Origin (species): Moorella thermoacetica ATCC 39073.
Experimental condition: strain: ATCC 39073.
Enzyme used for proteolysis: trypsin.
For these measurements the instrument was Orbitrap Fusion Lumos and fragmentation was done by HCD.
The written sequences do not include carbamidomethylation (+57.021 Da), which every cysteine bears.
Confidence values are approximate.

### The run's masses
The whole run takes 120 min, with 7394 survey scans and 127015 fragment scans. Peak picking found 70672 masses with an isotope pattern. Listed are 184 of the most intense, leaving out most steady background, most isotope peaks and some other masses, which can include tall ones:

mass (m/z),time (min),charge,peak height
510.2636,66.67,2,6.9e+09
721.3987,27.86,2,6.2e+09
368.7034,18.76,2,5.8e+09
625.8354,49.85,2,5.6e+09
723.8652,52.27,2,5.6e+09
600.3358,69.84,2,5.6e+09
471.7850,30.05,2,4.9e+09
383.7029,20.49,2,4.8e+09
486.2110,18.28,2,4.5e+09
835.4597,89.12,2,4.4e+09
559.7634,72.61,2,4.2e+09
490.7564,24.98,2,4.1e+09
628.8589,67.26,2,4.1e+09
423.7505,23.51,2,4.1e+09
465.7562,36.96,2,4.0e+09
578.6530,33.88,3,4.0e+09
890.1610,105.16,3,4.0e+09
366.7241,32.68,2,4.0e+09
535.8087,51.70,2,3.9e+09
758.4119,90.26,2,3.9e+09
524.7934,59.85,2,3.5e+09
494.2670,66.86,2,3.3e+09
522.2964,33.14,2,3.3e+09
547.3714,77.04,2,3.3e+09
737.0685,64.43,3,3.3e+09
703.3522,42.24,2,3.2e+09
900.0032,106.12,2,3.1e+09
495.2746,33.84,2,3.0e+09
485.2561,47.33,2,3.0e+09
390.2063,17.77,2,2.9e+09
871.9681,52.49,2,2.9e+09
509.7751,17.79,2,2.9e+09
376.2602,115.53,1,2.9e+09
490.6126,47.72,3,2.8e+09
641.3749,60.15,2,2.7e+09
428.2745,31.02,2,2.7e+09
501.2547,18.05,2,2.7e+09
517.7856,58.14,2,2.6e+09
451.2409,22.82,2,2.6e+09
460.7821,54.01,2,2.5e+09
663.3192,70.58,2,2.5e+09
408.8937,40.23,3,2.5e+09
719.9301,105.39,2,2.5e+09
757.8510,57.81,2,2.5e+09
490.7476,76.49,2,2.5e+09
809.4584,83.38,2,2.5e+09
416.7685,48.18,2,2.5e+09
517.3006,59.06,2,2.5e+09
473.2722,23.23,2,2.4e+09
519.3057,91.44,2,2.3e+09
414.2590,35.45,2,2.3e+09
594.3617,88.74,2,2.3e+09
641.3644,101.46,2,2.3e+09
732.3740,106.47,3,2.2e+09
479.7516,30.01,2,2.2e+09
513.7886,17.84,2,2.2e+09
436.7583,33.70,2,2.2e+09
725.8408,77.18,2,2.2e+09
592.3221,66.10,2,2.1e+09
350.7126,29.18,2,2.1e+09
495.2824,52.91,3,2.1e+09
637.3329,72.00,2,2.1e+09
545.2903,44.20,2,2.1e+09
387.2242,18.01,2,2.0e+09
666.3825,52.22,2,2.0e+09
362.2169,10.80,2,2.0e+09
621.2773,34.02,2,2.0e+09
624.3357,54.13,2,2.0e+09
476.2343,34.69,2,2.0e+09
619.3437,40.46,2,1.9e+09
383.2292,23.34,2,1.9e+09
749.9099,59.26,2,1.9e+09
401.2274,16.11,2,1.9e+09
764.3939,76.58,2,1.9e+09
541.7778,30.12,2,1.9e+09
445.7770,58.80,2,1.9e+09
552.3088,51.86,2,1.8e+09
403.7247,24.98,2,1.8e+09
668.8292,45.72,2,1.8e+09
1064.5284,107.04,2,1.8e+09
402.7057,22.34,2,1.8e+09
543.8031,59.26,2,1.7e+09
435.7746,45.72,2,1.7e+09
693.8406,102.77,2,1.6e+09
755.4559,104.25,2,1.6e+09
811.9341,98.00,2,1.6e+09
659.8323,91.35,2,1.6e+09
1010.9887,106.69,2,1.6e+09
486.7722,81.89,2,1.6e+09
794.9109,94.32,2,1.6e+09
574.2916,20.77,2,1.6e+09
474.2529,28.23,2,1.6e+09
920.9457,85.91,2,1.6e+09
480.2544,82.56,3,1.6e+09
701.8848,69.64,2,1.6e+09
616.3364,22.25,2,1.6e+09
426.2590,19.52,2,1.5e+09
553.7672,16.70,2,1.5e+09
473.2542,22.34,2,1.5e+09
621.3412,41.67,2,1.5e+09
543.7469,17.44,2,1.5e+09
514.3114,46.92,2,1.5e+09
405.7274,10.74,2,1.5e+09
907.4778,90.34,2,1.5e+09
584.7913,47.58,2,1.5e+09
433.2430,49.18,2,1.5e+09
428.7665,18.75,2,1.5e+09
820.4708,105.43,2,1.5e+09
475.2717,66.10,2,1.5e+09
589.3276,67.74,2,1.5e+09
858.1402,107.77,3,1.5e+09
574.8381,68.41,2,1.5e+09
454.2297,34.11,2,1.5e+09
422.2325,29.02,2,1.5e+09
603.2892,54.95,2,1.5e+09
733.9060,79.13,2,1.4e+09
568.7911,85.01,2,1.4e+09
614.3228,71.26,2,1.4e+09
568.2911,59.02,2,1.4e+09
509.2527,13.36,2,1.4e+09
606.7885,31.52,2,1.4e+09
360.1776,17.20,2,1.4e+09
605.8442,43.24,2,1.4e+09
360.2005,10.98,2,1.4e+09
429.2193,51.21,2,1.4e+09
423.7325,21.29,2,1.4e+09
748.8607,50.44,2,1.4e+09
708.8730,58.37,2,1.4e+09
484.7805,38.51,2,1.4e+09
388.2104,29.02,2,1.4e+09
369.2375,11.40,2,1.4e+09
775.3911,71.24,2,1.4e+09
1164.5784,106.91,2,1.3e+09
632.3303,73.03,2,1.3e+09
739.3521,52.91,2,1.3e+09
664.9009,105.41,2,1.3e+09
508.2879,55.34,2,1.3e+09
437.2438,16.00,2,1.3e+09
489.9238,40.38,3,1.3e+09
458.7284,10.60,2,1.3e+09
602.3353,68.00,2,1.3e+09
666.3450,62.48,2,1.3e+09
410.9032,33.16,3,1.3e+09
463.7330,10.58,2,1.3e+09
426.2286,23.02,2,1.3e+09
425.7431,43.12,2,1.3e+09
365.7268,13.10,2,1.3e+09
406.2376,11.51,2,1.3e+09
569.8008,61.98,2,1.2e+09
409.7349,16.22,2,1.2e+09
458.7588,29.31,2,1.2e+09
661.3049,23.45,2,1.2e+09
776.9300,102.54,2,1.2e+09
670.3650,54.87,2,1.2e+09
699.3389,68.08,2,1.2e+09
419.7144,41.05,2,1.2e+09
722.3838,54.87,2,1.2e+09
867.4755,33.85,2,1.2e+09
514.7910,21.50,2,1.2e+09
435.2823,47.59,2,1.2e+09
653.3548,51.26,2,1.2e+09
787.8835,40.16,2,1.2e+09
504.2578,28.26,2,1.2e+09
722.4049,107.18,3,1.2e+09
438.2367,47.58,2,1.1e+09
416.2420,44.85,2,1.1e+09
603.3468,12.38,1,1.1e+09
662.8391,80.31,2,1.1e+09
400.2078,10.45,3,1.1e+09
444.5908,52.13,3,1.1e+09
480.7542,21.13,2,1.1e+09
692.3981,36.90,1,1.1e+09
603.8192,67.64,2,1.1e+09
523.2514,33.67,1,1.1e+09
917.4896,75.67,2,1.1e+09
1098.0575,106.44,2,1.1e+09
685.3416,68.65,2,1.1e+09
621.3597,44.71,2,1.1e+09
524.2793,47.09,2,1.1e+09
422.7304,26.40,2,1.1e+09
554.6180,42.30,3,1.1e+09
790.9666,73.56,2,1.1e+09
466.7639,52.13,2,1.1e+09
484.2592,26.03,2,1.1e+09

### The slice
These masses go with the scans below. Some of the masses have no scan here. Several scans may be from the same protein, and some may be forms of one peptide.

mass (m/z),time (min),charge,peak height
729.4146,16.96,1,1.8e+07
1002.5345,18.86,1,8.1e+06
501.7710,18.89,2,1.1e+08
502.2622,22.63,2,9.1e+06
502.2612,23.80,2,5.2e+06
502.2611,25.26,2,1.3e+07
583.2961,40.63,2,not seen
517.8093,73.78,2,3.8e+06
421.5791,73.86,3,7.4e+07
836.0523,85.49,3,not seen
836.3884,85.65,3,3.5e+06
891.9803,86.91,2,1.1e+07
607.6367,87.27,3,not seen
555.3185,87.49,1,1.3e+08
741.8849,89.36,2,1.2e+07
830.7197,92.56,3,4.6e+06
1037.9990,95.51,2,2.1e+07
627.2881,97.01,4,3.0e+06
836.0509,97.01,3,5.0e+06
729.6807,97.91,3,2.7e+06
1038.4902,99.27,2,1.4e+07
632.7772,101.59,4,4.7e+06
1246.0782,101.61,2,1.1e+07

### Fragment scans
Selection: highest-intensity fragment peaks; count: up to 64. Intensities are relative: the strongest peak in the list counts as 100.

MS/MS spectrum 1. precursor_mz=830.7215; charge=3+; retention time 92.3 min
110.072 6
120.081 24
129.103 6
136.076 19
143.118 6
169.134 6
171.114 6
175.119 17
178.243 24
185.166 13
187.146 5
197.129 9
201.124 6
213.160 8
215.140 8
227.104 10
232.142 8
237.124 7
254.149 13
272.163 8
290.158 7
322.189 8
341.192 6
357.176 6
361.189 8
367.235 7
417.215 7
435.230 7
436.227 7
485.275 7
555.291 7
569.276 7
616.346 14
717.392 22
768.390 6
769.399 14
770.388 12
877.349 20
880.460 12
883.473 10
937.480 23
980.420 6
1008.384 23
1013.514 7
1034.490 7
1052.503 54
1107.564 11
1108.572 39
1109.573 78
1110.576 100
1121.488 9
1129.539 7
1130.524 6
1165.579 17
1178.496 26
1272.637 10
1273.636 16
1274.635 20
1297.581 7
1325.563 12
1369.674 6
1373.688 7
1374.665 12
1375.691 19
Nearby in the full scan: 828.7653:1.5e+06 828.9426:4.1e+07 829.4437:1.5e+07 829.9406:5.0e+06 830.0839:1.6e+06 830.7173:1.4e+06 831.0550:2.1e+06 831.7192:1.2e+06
Candidates, best first:
1. TAMSHGYEMIGFLDGYTGVVEGR (prob. 99%)
Protein: ATP-dependent 6-phosphofructokinase (pfkA, Q2RHQ0)
Peak annotations:
imm(H) 110.072
imm(F) 120.081
imm(Y) 136.076
y1 175.119
y2 232.142
y3 361.189
y6 616.346
y7 717.392
b8 877.349
y8 880.460
y9 937.480
b9 1008.384
y10-18 1034.490
y10 1052.503
b10 1121.488
y11 1165.579
b11 1178.496
a12 1297.581
b12 1325.563
y13 1369.674

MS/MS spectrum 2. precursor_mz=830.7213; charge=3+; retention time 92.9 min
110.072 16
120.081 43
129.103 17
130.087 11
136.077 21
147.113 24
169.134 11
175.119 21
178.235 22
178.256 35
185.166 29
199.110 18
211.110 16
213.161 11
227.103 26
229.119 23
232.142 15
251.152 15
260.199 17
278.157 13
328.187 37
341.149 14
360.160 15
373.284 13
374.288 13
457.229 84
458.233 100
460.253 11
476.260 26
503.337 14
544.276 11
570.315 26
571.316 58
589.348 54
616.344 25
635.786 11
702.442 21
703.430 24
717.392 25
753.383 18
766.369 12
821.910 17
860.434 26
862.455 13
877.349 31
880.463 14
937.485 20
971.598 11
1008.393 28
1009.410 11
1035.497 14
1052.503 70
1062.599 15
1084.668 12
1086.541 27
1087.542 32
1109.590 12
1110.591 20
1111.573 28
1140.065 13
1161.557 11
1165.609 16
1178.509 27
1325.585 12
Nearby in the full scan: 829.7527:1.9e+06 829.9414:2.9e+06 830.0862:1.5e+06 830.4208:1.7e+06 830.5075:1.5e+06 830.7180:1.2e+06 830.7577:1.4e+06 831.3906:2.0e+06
Same precursor as scan 1. Recurring here: that scan's b12, y1, y2, y6, y7, y8, y9 and y10.
Candidates, best first:
1. TAMSHGYEMIGFLDGYTGVVEGR (prob. 99%)
Protein: ATP-dependent 6-phosphofructokinase (pfkA, Q2RHQ0)
Peak annotations:
imm(H) 110.072
imm(F) 120.081
imm(Y) 136.077
y1 175.119
y2 232.142
internal VVE 328.187
y4 460.253
y6 616.344
y7 717.392
y8-18 862.455
b8 877.349
y8 880.463
y9 937.485
b9 1008.393
y10 1052.503
b11 1178.509
b12 1325.585

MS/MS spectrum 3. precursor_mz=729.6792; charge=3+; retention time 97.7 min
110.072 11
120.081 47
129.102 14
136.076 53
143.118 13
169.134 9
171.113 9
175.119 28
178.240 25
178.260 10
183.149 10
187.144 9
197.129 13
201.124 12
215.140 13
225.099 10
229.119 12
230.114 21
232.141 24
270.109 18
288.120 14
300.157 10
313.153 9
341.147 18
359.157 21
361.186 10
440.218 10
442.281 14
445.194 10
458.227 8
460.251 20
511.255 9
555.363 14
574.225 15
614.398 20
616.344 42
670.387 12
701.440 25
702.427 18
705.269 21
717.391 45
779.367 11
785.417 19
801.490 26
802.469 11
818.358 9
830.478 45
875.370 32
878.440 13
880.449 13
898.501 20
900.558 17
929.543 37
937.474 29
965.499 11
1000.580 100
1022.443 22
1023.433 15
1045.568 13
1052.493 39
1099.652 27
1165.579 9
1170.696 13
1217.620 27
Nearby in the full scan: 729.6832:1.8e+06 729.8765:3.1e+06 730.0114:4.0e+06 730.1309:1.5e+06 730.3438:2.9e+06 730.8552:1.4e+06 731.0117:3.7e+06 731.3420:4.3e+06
Relative to scan 2, this peptide measures about 303.13 Da lighter. The peaks in common include that scan's y1, y2, y4, y6, y7, y8, y9 and y10. Moved by the same mass: that scan's b8 to 574.225 (b5 here), b9 to 705.269 (b6 here), b11 to 875.370 (b8 here), b12 to 1022.443 (b9 here).
Candidates, best first:
1. SHGYEMIGFLDGYTGVVEGR (prob. 99%)
Protein: ATP-dependent 6-phosphofructokinase (pfkA, Q2RHQ0)
Peak annotations:
imm(H) 110.072
imm(F) 120.081
imm(Y) 136.076
y1 175.119
b2 225.099
y2 232.141
y6-17^2+ 300.157
y3 361.186
y4 460.251
b5 574.225
y6 616.344
b6 705.269
y7 717.391
b7 818.358
b8 875.370
y8 880.449
y9 937.474
b9 1022.443
y10 1052.493
y11 1165.579

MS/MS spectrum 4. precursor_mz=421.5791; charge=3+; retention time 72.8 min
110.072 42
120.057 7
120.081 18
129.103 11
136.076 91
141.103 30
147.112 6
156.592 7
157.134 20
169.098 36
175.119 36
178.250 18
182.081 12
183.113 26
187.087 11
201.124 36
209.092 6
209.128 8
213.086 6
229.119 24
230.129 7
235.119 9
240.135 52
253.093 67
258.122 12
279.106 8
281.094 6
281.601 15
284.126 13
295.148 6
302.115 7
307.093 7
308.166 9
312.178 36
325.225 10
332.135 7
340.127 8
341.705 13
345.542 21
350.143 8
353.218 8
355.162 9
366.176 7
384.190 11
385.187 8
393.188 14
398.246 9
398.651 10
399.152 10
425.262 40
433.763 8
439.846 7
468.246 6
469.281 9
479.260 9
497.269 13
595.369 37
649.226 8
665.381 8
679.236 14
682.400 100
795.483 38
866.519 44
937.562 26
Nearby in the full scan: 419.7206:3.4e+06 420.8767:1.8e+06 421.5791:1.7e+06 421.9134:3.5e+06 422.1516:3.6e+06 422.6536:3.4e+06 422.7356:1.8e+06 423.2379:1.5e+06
Candidates, best first:
1. LDPAAISGLLHR (prob. 99%)
Protein: ATP-dependent 6-phosphofructokinase (pfkA, Q2RHQ0)
Peak annotations:
imm(H) 110.072
internal PA-28 141.103
y2^2+ 156.592
internal PA 169.098
y1 175.119
a2 201.124
internal DP 213.086
b2 229.119
internal PAA 240.135
internal DPA 284.126
y2-17 295.148
y2 312.178
y6^2+ 341.705
y10^3+ 345.542
internal PAAI 353.218
internal DPAA 355.162
y7^2+ 398.246
y3 425.262
y8^2+ 433.763
b5 468.246
y9^2+ 469.281
internal PAAISG 497.269
y5 595.369
y6-17 665.381
y6 682.400
y7 795.483
y8 866.519
y9 937.562

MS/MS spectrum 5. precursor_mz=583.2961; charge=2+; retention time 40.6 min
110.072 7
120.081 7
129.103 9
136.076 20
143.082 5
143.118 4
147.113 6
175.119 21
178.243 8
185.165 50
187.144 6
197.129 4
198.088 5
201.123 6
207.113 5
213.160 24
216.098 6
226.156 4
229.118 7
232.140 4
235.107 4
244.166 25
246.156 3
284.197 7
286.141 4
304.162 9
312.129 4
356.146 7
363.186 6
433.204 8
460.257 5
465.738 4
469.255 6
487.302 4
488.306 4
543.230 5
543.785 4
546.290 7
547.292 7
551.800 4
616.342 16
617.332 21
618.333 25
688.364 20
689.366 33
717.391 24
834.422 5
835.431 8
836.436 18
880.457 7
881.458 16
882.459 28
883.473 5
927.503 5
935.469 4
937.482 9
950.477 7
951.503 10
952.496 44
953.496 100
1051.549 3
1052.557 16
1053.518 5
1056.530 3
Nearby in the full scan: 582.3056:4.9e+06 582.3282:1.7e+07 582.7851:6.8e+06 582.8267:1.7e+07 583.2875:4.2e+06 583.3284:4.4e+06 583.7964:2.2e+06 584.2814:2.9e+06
Relative to scan 3, this peptide measures about 1021.44 Da lighter. Shared peaks include scan 3's y1, y2, y4, y6, y7, y8 and y9.
Candidates, best first:
1. LDGYTGVVEGR (prob. 99%)
Protein: ATP-dependent 6-phosphofructokinase (pfkA, Q2RHQ0)
Peak annotations:
imm(Y) 136.076
y1 175.119
a2 201.123
b2 229.118
y2 232.140
b3 286.141
y4 460.257
y6 616.342
y7 717.391
y8 880.457
y9 937.482

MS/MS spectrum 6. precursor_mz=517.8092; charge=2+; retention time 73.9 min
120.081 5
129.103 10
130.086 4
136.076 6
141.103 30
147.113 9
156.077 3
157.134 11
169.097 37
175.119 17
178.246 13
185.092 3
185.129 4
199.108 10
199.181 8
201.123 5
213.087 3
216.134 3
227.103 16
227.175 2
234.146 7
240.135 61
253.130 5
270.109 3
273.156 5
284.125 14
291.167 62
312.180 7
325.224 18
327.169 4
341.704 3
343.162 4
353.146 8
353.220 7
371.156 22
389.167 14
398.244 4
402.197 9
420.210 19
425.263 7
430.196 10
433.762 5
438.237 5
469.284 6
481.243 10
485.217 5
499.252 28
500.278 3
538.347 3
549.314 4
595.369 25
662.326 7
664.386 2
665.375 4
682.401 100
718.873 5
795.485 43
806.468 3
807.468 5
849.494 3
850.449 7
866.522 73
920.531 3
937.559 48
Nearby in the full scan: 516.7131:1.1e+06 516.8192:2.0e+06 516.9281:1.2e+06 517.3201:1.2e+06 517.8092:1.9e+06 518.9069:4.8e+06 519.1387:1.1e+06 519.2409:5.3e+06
Compared with scan 4, the neutral mass is about 228.11 Da lighter. Shared peaks include scan 4's y6, y6^2+, y7, y7^2+, y8, y8^2+, y9 and y9^2+. Shifted by that mass: that scan's b5 to 240.135 (b3 here).
Candidates, best first:
1. PAAISGLLHR (prob. 99%)
Protein: ATP-dependent 6-phosphofructokinase (pfkA, Q2RHQ0)
Peak annotations:
a2 141.103
internal AI-28 157.134
b2 169.097
y1 175.119
internal AI 185.129
internal LL-28 199.181
internal IS 201.123
internal LL 227.175
b3 240.135
y2 312.180
a4 325.224
y6^2+ 341.704
b4 353.220
y7^2+ 398.244
y3 425.263
y8^2+ 433.762
y9^2+ 469.284
y4 538.347
y5 595.369
y6-18 664.386
y6-17 665.375
y6 682.401
y7 795.485
y8-17 849.494
y8 866.522
y9-17 920.531
y9 937.559

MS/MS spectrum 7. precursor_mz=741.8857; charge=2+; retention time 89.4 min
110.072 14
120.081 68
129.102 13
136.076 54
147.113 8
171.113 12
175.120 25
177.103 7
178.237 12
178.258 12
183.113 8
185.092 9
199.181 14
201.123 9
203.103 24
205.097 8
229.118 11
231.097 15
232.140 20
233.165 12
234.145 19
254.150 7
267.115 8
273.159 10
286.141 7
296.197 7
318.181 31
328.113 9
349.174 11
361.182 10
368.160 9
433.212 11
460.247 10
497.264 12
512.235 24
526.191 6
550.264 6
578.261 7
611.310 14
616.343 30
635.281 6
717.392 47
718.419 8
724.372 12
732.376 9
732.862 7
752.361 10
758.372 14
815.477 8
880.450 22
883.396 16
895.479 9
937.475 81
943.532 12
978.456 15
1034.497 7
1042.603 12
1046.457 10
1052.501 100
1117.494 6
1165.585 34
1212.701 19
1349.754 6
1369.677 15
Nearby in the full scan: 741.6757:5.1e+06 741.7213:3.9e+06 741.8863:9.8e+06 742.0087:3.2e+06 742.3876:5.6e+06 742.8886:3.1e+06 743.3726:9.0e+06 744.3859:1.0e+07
Relative to scan 5, this peptide measures about 317.18 Da heavier. Shared peaks include scan 5's y1, y2, y4, y6, y7, y8 and y9.
Candidates, best first:
1. IGFLDGYTGVVEGR (prob. 99%)
Protein: ATP-dependent 6-phosphofructokinase (pfkA, Q2RHQ0)
Peak annotations:
imm(F) 120.081
imm(Y) 136.076
b2 171.113
y1 175.120
internal GF-28 177.103
internal LD-28 201.123
internal GF 205.097
internal LD 229.118
y2 232.140
internal LDG 286.141
b3 318.181
y3 361.182
internal GFLD 433.212
y4 460.247
y6 616.343
y7 717.392
y8 880.450
y9 937.475
y10-18 1034.497
y10 1052.501
y11 1165.585
y13 1369.677

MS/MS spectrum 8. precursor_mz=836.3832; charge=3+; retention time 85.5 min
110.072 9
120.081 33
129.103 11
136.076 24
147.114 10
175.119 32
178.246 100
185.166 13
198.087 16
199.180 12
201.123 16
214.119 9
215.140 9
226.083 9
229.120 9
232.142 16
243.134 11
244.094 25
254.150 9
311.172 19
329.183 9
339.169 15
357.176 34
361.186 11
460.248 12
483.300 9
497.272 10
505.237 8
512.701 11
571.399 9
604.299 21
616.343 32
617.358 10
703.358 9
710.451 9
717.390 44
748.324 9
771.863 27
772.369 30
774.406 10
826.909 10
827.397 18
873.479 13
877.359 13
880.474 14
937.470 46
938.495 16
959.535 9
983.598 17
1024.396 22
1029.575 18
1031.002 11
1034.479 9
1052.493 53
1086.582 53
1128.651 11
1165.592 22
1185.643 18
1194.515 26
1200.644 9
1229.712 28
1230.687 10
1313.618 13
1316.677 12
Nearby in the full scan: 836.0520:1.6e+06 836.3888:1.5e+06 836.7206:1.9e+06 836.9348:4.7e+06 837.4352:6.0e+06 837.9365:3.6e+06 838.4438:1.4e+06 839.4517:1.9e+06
Candidates, best first:
1. TAMSHGYEM(+15.99)IGFLDGYTGVVEGR via the M+1 peak (prob. 98%)
Protein: ATP-dependent 6-phosphofructokinase (pfkA, Q2RHQ0)
Peak annotations:
imm(H) 110.072
imm(F) 120.081
imm(Y) 136.076
y1 175.119
y2 232.142
y3 361.186
y4 460.248
b9^2+ 512.701
y6 616.343
y7 717.390
b7 748.324
b8 877.359
y8 880.474
y9 937.470
b9 1024.396
y10-18 1034.479
y10 1052.493
y11 1165.592
b11 1194.515

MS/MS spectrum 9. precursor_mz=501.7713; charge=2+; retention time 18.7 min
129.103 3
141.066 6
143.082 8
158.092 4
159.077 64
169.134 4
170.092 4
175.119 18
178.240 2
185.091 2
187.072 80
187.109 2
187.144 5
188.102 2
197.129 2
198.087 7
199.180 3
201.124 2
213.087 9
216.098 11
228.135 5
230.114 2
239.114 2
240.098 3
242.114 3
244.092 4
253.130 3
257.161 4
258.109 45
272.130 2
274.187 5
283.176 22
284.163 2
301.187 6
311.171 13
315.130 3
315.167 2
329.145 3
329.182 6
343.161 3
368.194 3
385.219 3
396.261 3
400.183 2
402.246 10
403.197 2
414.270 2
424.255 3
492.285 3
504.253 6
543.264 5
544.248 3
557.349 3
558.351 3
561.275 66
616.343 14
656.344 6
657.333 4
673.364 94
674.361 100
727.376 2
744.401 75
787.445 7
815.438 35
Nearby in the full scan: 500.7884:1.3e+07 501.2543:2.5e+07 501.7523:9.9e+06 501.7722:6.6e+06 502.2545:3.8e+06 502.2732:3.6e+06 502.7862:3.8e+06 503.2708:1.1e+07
Candidates, best first:
1. GGTILGTNNR (prob. 99%)
Protein: ATP-dependent 6-phosphofructokinase (pfkA, Q2RHQ0)
Peak annotations:
y1-17 158.092
y1 175.119
a3 188.102
b3-18 198.087
b3 216.098
a4 301.187
b4-18 311.171
b4 329.182
y7-18^2+ 385.219
b5-18 424.255
y4 504.253
y5-18 543.264
y5-17 544.248
y5 561.275
y6-18 656.344
y6-17 657.333
y6 674.361
y7 787.445
Another precursor seems to contribute: DAAAGDVQVR (2+, m/z 501.25): b2 187.072, b3 258.109, y2 274.187, b4 329.145, y3 402.246, y5 616.343, y6 673.364, y7 744.401, y8 815.438

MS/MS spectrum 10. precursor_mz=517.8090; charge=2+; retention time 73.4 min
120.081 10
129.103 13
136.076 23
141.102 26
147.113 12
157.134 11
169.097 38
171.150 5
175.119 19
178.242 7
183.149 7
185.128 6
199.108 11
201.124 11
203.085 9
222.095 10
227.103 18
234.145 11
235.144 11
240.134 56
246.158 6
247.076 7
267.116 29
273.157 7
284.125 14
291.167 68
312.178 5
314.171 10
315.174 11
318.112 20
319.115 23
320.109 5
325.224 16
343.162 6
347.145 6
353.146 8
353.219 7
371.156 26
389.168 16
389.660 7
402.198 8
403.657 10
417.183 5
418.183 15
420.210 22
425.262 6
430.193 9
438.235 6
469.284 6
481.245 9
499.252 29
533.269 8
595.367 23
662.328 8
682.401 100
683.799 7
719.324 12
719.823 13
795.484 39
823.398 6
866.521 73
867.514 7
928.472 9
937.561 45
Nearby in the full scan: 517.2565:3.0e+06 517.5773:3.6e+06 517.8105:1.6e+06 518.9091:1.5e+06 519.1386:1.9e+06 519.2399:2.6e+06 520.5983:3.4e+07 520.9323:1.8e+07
Same precursor as scan 6 and at about the same time. Recurring here: scan 6's y2, y3, y5, y6, y7, y8, y9 and y9^2+.
Candidates, best first:
1. PAAISGLLHR (prob. 99%)
Protein: ATP-dependent 6-phosphofructokinase (pfkA, Q2RHQ0)
Peak annotations:
a2 141.102
internal AI-28 157.134
b2 169.097
y1 175.119
internal AI 185.128
internal IS 201.124
b3 240.134
y2 312.178
a4 325.224
b4 353.219
y3 425.262
y9^2+ 469.284
y5 595.367
y6 682.401
y7 795.484
y8 866.521
y9 937.561

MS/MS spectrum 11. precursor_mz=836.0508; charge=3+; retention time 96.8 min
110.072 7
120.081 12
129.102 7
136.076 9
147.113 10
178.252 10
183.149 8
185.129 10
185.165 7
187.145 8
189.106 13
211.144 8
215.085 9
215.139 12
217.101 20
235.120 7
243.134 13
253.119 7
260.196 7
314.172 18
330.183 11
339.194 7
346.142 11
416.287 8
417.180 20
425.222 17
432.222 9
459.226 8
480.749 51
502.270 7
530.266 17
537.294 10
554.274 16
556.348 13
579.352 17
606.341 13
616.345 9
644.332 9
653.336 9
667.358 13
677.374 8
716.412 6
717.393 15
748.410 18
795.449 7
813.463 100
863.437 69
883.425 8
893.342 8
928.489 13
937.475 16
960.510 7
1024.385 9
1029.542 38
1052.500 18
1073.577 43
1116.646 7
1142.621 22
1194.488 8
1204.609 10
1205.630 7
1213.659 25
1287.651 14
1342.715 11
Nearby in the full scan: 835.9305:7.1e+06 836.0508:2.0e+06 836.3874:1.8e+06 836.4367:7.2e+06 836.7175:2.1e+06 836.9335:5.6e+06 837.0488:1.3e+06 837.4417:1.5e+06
Against scan 1, this peptide measures about 15.99 Da heavier. The peaks in common include scan 1's y6, y7, y9 and y10. Moved by the same mass: that scan's b8 to 893.342, b9 to 1024.385, b11 to 1194.488.
Candidates, best first:
1. TAM(+15.99)SHGYEMIGFLDGYTGVVEGR (prob. 85%)
2. TAMSHGYEM(+15.99)IGFLDGYTGVVEGR (prob. 5%)
The fragments leave the site open.
Protein: ATP-dependent 6-phosphofructokinase (pfkA, Q2RHQ0)
Peak annotations for the leading candidate:
imm(H) 110.072
imm(F) 120.081
imm(Y) 136.076
y8-17^2+ 432.222
y6 616.345
y7 717.393
y8-17 863.437
b8 893.342
y9 937.475
b9 1024.385
y10 1052.500
b11 1194.488

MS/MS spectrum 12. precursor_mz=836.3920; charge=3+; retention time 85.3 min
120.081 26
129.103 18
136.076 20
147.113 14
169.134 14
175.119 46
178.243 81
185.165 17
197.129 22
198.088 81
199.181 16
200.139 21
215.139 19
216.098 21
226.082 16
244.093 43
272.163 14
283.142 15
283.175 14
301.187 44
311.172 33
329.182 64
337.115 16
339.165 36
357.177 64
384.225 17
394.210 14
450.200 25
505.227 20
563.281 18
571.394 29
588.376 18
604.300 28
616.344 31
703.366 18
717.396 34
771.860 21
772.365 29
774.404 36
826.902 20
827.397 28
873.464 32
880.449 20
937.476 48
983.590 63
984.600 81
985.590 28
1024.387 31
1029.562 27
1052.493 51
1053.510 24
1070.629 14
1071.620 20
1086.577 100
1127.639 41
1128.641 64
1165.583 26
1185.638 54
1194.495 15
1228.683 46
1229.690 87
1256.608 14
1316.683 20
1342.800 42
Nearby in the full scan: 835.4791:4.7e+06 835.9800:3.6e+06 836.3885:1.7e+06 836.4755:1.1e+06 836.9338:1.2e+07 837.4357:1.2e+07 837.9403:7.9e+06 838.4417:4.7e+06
Candidates, best first:
1. TAMSHGYEM(+15.99)IGFLDGYTGVVEGR via the M+1 peak (prob. 55%)
2. TAM(+15.99)SHGYEMIGFLDGYTGVVEGR via the M+1 peak (prob. 35%)
The fragments leave the site open.
Protein: ATP-dependent 6-phosphofructokinase (pfkA, Q2RHQ0)
Peak annotations for the leading candidate:
imm(F) 120.081
imm(Y) 136.076
y1 175.119
y6 616.344
y7 717.396
y8 880.449
y9 937.476
b9 1024.387
y10 1052.493
y11 1165.583
b11 1194.495

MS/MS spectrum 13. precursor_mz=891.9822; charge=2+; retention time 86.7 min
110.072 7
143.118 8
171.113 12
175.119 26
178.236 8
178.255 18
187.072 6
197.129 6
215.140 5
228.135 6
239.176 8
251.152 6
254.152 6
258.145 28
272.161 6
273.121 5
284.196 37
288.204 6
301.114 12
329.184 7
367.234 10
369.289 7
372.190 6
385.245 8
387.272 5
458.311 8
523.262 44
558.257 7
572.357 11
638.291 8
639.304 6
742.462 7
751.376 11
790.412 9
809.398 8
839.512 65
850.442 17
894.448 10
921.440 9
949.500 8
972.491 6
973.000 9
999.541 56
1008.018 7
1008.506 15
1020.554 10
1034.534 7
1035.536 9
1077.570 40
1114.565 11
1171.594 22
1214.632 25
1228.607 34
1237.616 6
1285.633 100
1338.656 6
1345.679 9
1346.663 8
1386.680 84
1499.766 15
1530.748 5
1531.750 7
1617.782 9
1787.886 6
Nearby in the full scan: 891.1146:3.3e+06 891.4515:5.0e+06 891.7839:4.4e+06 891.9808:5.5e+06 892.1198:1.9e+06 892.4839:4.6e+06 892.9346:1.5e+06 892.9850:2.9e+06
Candidates, best first:
1. LGILTGGGDCPGLNAVIR (prob. 99%)
Protein: ATP-dependent 6-phosphofructokinase (pfkA, Q2RHQ0)
Peak annotations:
a2 143.118
b2 171.113
y1 175.119
internal LT-18 197.129
internal LT 215.140
internal LN 228.135
internal LTG-18 254.152
internal LTG 272.161
internal TGGG 273.121
b3 284.196
y2 288.204
internal GILT 385.245
y3 387.272
y4 458.311
y5 572.357
y7 742.462
y8 839.512
y9 999.541
y10 1114.565
y11 1171.594
y12 1228.607
y13 1285.633
y14 1386.680
y15 1499.766
Another precursor seems to contribute: SGLAGGDVAGVGLSGQMHGAVVLDANYR (3+, m/z 891.12): b3 258.145, b4 329.184, y4 523.262, b7 558.257, y5 638.291, y6 751.376, y7 850.442, y9 1020.554, y10 1077.570, y11 1214.632, y12 1345.679, y14 1530.748, y15 1617.782, y17 1787.886

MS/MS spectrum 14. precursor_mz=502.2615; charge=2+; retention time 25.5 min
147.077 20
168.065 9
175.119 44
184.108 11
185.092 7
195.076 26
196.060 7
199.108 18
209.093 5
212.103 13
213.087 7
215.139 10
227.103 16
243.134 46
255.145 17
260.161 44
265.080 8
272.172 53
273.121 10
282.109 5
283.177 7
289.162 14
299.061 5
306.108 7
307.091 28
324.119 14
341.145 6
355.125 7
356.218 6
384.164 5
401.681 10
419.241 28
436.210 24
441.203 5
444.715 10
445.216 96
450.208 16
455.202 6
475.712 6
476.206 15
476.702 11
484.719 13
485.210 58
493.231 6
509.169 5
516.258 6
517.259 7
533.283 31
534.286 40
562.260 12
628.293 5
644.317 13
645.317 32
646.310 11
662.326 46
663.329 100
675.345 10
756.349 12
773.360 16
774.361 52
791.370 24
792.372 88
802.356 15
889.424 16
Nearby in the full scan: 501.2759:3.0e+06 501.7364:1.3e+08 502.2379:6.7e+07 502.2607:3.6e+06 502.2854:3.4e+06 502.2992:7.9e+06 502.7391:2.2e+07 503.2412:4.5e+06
Candidates, best first:
1. GGTILGTNN(+0.98)R (prob. 20%)
2. GGTILGTN(+0.98)NR (prob. 20%)
3. something unlisted (prob. 60%)
The fragments leave the site open.
Protein: ATP-dependent 6-phosphofructokinase (pfkA, Q2RHQ0), if the peptide is right
Peak annotations for the leading candidate:
y1 175.119
y2-17 273.121
y5 562.260
y6 675.345

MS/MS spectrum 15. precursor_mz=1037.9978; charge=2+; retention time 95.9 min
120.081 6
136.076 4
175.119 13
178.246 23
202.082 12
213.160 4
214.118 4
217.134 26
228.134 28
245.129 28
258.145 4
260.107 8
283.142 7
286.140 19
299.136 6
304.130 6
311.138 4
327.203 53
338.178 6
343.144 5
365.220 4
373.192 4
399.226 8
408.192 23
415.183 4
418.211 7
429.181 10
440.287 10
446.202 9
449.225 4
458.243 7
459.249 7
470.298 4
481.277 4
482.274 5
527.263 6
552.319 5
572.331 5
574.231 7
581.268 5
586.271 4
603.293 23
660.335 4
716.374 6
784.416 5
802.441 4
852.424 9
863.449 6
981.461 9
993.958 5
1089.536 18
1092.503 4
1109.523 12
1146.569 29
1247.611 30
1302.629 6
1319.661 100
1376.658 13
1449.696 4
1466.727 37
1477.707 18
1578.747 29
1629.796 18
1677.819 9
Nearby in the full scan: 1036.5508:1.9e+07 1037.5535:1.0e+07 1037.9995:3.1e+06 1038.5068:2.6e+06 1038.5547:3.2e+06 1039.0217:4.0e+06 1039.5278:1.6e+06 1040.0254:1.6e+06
Candidates, best first:
1. SNPFYFPIQENGETIYR (prob. 99%)
Protein: ATP-dependent 6-phosphofructokinase (pfkA, Q2RHQ0)
Peak annotations:
imm(F) 120.081
imm(Y) 136.076
y1 175.119
b2 202.082
b3 299.136
y2 338.178
internal PFY 408.192
a4 418.211
b4-17 429.181
b4 446.202
y4 552.319
y10-17^2+ 603.293
y11^2+ 660.335
y7 852.424
y8 981.461
y9-17 1092.503
y9 1109.523
y11-17 1302.629
y11 1319.661
y12-17 1449.696
y12 1466.727
y13 1629.796

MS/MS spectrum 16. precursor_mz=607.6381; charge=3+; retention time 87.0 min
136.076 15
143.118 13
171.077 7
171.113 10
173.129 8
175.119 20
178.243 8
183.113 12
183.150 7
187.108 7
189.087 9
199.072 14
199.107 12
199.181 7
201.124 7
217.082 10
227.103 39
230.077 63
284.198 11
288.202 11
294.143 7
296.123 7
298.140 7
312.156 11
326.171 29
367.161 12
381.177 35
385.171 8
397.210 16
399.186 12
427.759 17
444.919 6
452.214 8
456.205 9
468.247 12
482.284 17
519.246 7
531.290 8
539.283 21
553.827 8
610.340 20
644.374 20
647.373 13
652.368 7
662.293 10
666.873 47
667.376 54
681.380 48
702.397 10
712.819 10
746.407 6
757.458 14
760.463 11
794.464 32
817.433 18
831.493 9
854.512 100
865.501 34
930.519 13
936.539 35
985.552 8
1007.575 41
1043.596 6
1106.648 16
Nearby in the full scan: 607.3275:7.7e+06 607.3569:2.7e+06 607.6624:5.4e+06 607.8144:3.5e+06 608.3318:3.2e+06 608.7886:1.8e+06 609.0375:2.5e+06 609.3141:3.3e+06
Candidates, best first:
1. LGILTGGGDCPGLNAVIR + a calcium ion in place of two protons (+37.947 Da) (site open) (prob. 40%)
2. something unlisted (prob. 60%)
Protein: ATP-dependent 6-phosphofructokinase (pfkA, Q2RHQ0), if the peptide is right
Peak annotations:
a2 143.118
b2 171.113
y1 175.119
b3 284.198
y2 288.202
y13^2+ 662.293
y14^2+ 712.819

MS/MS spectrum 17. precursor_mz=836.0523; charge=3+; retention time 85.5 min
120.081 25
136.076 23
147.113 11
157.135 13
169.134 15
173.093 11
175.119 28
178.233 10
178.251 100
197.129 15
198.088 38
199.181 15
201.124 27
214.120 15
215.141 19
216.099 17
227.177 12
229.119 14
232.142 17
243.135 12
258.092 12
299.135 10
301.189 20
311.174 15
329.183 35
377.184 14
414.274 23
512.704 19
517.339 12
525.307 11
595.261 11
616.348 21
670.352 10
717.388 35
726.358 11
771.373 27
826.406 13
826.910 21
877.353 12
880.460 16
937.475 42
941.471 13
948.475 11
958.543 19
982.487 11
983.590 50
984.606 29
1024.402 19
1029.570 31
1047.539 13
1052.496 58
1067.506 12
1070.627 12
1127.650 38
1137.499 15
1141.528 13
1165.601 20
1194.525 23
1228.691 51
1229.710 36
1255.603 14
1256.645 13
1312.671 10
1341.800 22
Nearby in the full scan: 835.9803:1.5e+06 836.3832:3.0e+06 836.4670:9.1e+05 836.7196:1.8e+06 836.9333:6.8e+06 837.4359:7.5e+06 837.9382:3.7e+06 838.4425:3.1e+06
The same precursor as scan 11, but 11 min earlier. A modification may sit on another residue here, which would move the fragments between the two sites. Recurring here: scan 11's b9, y6, y7, y9 and y10.
Candidates, best first:
1. TAMSHGYEM(+15.99)IGFLDGYTGVVEGR (prob. 98%)
Protein: ATP-dependent 6-phosphofructokinase (pfkA, Q2RHQ0)
Peak annotations:
imm(F) 120.081
imm(Y) 136.076
b2 173.093
y1 175.119
y2 232.142
b9^2+ 512.704
y6 616.348
y7 717.388
b8 877.353
y8 880.460
y9 937.475
b9 1024.402
y10 1052.496
b10 1137.499
y11 1165.601
y22-17^2+ 1194.525
y12 1312.671
Another precursor seems to contribute: GSAILTGSPGQLASALVK (2+, m/z 835.48): y1 147.113, b3 216.099, b4 329.183, y5 517.339, y10 983.590, y11 1070.627, y12 1127.650, y13 1228.691

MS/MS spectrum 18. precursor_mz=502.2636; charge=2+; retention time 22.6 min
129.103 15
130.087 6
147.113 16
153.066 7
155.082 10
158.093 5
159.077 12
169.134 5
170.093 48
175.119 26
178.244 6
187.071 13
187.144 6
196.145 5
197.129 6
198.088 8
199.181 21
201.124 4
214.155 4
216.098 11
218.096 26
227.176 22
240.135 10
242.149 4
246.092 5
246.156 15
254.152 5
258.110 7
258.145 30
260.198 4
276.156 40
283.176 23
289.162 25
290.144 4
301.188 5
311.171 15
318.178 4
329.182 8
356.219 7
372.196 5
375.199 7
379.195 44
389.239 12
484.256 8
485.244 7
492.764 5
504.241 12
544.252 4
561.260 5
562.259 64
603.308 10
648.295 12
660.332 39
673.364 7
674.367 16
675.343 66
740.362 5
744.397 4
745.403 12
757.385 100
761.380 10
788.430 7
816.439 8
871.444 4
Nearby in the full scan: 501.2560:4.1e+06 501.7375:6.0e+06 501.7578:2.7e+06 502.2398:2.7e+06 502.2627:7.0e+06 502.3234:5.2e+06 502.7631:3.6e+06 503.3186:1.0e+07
Compared with scan 9, this peptide measures about 0.98 Da heavier. The peaks in common include scan 9's b3, b4 and y1. Moved by the same mass: that scan's y5 to 562.259, y6 to 675.343, y7 to 788.430.
Candidates, best first:
1. GGTILGTN(+0.98)NR (prob. 65%)
2. GGTILGTNN(+0.98)R (prob. 30%)
The fragments leave the site open.
Protein: ATP-dependent 6-phosphofructokinase (pfkA, Q2RHQ0)
Peak annotations for the leading candidate:
y1-17 158.093
y1 175.119
b3-18 198.088
b3 216.098
y2 289.162
a4 301.188
b4-18 311.171
b4 329.182
y5-18 544.252
y5 562.259
y6 675.343
y7 788.430

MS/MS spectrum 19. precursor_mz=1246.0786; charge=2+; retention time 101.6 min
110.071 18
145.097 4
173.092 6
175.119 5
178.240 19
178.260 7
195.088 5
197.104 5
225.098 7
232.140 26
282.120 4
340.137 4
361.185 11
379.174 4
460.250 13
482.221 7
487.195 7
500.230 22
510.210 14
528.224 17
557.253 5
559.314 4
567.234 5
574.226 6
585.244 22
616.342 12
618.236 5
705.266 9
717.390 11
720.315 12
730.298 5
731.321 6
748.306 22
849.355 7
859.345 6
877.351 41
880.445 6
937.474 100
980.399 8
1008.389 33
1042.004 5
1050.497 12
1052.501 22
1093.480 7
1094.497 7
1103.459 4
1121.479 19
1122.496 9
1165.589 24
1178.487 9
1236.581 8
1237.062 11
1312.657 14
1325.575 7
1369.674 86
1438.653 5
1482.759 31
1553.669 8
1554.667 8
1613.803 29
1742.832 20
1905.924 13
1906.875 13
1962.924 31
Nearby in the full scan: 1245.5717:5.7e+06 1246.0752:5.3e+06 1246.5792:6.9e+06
Candidates, best first:
1. TAMSHGYEMIGFLDGYTGVVEGR via the M+1 peak (prob. 99%)
Protein: ATP-dependent 6-phosphofructokinase (pfkA, Q2RHQ0)
Peak annotations:
imm(H) 110.071
a2 145.097
b2 173.092
y1 175.119
internal HG 195.088
internal SH-28 197.104
internal SH 225.098
y2 232.140
internal SHG 282.120
y3 361.185
y4 460.250
internal HGYE 487.195
a5 500.230
b5-18 510.210
b5 528.224
a6 557.253
y5 559.314
b6-18 567.234
b6 585.244
y6 616.342
y7 717.390
a7 720.315
b7-18 730.298
b7 748.306
a8 849.355
b8-18 859.345
b8 877.351
y8 880.445
y9 937.474
a9 980.399
b9 1008.389
y19^2+ 1050.497
y10 1052.501
a10 1093.480
b10-18 1103.459
b10 1121.479
y11 1165.589
b11 1178.487
parent-18^2+ 1236.581
parent-17^2+ 1237.062
y12 1312.657
b12 1325.575
y13 1369.674
b13 1438.653
y14 1482.759
b14 1553.669
b14 isotope 1554.667
y15 1613.803
y16 1742.832
y17 1905.924
y18 1962.924

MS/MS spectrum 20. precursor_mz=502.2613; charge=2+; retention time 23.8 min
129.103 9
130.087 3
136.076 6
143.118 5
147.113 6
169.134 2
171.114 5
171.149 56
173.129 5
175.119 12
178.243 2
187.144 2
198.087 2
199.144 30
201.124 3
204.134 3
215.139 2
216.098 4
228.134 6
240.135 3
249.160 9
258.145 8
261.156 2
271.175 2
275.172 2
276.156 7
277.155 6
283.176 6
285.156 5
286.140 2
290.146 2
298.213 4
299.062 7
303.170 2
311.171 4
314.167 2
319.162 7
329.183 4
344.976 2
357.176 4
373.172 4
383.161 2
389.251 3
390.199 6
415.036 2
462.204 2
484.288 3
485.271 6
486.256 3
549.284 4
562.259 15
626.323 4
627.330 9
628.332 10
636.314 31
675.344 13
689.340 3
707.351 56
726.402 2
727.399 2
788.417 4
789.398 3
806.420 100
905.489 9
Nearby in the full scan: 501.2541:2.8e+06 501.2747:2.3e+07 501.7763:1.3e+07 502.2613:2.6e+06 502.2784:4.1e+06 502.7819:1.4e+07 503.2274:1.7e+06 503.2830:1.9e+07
Compared with scan 9, this peptide measures about 0.98 Da heavier. Shared peaks include scan 9's b3, b4 and y1. Moved by the same mass: scan 9's y5 to 562.259, y6 to 675.344.
Candidates, best first:
1. GGTILGTNN(+0.98)R (prob. 75%)
2. something unlisted (prob. 25%)
Protein: ATP-dependent 6-phosphofructokinase (pfkA, Q2RHQ0), if the peptide is right
Peak annotations:
y1 175.119
b3-18 198.087
b3 216.098
y2 290.146
b4-18 311.171
b4 329.183
y5 562.259
y6 675.344

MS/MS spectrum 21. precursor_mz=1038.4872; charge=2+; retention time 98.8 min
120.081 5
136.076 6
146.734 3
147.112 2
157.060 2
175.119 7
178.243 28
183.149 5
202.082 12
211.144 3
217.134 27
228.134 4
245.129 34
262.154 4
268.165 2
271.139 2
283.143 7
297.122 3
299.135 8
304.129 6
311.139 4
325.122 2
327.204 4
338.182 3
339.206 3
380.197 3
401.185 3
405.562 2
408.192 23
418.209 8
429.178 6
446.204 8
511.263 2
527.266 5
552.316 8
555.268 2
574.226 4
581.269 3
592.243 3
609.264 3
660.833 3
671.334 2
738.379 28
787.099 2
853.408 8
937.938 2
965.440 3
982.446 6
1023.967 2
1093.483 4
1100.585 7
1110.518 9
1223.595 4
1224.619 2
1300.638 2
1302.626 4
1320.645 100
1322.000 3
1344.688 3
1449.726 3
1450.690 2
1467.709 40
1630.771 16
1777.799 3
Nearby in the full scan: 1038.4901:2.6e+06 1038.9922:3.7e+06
Against scan 15, the neutral mass is about 0.98 Da heavier. The peaks in common include scan 15's b2, b3, b4, y1, y2 and y4. Shifted by that mass, divided by the ion's charge: that scan's y7 to 853.408, y8 to 982.446, y9 to 1110.518, y11 to 1320.645, y11^2+ to 660.833.
Candidates, best first:
1. SNPFYFPIQEN(+0.98)GETIYR (prob. 99%)
Protein: ATP-dependent 6-phosphofructokinase (pfkA, Q2RHQ0)
Peak annotations:
imm(F) 120.081
imm(Y) 136.076
y1 175.119
internal PI-28 183.149
b2 202.082
internal PI 211.144
internal PF-28 217.134
internal PF 245.129
a3 271.139
internal FY-28 283.143
b3 299.135
internal FY 311.139
y2 338.182
internal PIQ 339.206
internal PFY 408.192
a4 418.209
b4-17 429.178
b4 446.204
y4 552.316
a5 581.269
b5-17 592.243
b5 609.264
y11^2+ 660.833
y6 738.379
y7 853.408
y15^2+ 937.938
y8 982.446
y9-17 1093.483
y9 1110.518
y11-18 1302.626
y11 1320.645
y12-18 1449.726
y12-17 1450.690
y12 1467.709
y13 1630.771

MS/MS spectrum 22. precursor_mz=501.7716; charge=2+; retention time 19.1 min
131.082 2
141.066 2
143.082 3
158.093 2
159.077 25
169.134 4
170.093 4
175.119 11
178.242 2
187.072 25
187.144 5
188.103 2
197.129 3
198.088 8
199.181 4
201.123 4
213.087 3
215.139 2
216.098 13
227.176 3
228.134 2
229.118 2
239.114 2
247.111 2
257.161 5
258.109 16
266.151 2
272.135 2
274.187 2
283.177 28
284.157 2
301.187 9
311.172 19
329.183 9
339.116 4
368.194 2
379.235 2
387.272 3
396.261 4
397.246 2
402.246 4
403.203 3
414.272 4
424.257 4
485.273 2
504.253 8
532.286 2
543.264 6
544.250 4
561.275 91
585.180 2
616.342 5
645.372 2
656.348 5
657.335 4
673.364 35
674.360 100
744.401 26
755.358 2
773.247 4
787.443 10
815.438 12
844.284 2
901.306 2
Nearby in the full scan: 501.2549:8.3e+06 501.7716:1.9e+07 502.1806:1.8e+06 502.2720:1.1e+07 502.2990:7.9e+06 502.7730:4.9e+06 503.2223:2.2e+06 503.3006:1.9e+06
Same precursor as scan 9 and at about the same time. Shared peaks include scan 9's b3, b4, y1, y4, y5, y6 and y7.
Candidates, best first:
1. GGTILGTNNR (prob. 99%)
Protein: ATP-dependent 6-phosphofructokinase (pfkA, Q2RHQ0)
Peak annotations:
internal GT-28 131.082
internal GT-18 141.066
y1-17 158.093
internal GT 159.077
y1 175.119
internal TI-28 187.144
a3 188.103
internal TI-18 197.129
b3-18 198.088
internal IL-28 199.181
internal TI 215.139
b3 216.098
internal IL 227.176
y2-17 272.135
a4 301.187
b4-18 311.172
b4 329.183
y3 403.203
b5-18 424.257
y4 504.253
y5-18 543.264
y5-17 544.250
y5 561.275
y6-18 656.348
y6-17 657.335
y6 674.360
y7 787.443
Another precursor seems to contribute: DAAAGDVQVR (2+, m/z 501.25): b2 187.072, b3 258.109, y2 274.187, y3 402.246, y5 616.342, y6 673.364, y7 744.401, y8 815.438

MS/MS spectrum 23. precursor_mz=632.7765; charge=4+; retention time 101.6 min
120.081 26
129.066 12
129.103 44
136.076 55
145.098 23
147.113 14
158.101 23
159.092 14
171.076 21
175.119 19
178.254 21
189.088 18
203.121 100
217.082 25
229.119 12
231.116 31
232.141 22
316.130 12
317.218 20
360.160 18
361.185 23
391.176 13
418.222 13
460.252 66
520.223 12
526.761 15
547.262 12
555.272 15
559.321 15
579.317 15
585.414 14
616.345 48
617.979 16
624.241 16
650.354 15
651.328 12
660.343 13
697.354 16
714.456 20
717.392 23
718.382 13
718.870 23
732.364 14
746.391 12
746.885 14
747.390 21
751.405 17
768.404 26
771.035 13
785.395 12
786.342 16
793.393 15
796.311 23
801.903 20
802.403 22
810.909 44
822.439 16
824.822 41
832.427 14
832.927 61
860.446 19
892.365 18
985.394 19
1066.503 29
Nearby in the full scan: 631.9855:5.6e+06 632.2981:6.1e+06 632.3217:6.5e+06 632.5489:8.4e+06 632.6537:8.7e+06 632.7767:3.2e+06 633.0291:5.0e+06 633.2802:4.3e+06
Candidates, best first:
1. TAMSHGYEMIGFLDGYTGVVEGR plus a calcium ion in place of two protons (+37.947 Da), site not determined (prob. 40%)
2. something unlisted (prob. 60%)
Protein: ATP-dependent 6-phosphofructokinase (pfkA, Q2RHQ0), if the peptide is right
Peak annotations:
imm(F) 120.081
imm(Y) 136.076
a2 145.098
y1 175.119
y2 232.141
y3 361.185
y4 460.252
y10^2+ 526.761
y5 559.321
y6 616.345
y7 717.392
b14^2+ 796.311
b15^2+ 824.822
b18^2+ 985.394

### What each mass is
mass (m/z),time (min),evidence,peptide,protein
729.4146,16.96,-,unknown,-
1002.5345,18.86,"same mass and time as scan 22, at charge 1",GGTILGTNNR,pfkA
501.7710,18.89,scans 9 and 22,GGTILGTNNR,pfkA
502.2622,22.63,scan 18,GGTILGTN(+0.98)NR (site uncertain),pfkA
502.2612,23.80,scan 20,GGTILGTNN(+0.98)R (uncertain),"pfkA, if the peptide is right"
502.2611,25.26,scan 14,GGTILGTNN(+0.98)R (only a guess),"pfkA, if the peptide is right"
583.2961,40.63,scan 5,LDGYTGVVEGR,pfkA
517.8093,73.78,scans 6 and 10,PAAISGLLHR,pfkA
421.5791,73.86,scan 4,LDPAAISGLLHR,pfkA
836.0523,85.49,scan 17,TAMSHGYEM(+15.99)IGFLDGYTGVVEGR,pfkA
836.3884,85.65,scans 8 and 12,TAMSHGYEM(+15.99)IGFLDGYTGVVEGR via the M+1 peak,pfkA
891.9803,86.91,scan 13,LGILTGGGDCPGLNAVIR,pfkA
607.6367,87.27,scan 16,LGILTGGGDCPGLNAVIR + a calcium ion in place of two protons (+37.947 Da) (site open) (only a guess),"pfkA, if the peptide is right"
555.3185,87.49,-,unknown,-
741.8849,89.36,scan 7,IGFLDGYTGVVEGR,pfkA
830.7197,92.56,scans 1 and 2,TAMSHGYEMIGFLDGYTGVVEGR,pfkA
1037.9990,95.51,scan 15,SNPFYFPIQENGETIYR,pfkA
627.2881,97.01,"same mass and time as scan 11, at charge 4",TAM(+15.99)SHGYEMIGFLDGYTGVVEGR (site uncertain),pfkA
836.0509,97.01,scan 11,TAM(+15.99)SHGYEMIGFLDGYTGVVEGR (site uncertain),pfkA
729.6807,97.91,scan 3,SHGYEMIGFLDGYTGVVEGR,pfkA
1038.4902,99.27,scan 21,SNPFYFPIQEN(+0.98)GETIYR,pfkA
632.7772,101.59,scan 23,TAMSHGYEMIGFLDGYTGVVEGR with a calcium ion in place of two protons (+37.947 Da); the site is not settled (only a guess),"pfkA, if the peptide is right"
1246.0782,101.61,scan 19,TAMSHGYEMIGFLDGYTGVVEGR via the M+1 peak,pfkA

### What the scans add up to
- Scans 1, 2, 3, 4, 5, 6, 7, 8, 9, 10, 11, 12, 13, 15, 17, 18, 19, 21 and 22: 9 peptides of ATP-dependent 6-phosphofructokinase (pfkA, Q2RHQ0). These scans cover residues 5-22, 27-49 and 53-91 of its 360 residues. Scans 14, 16, 20 and 23 may belong here too.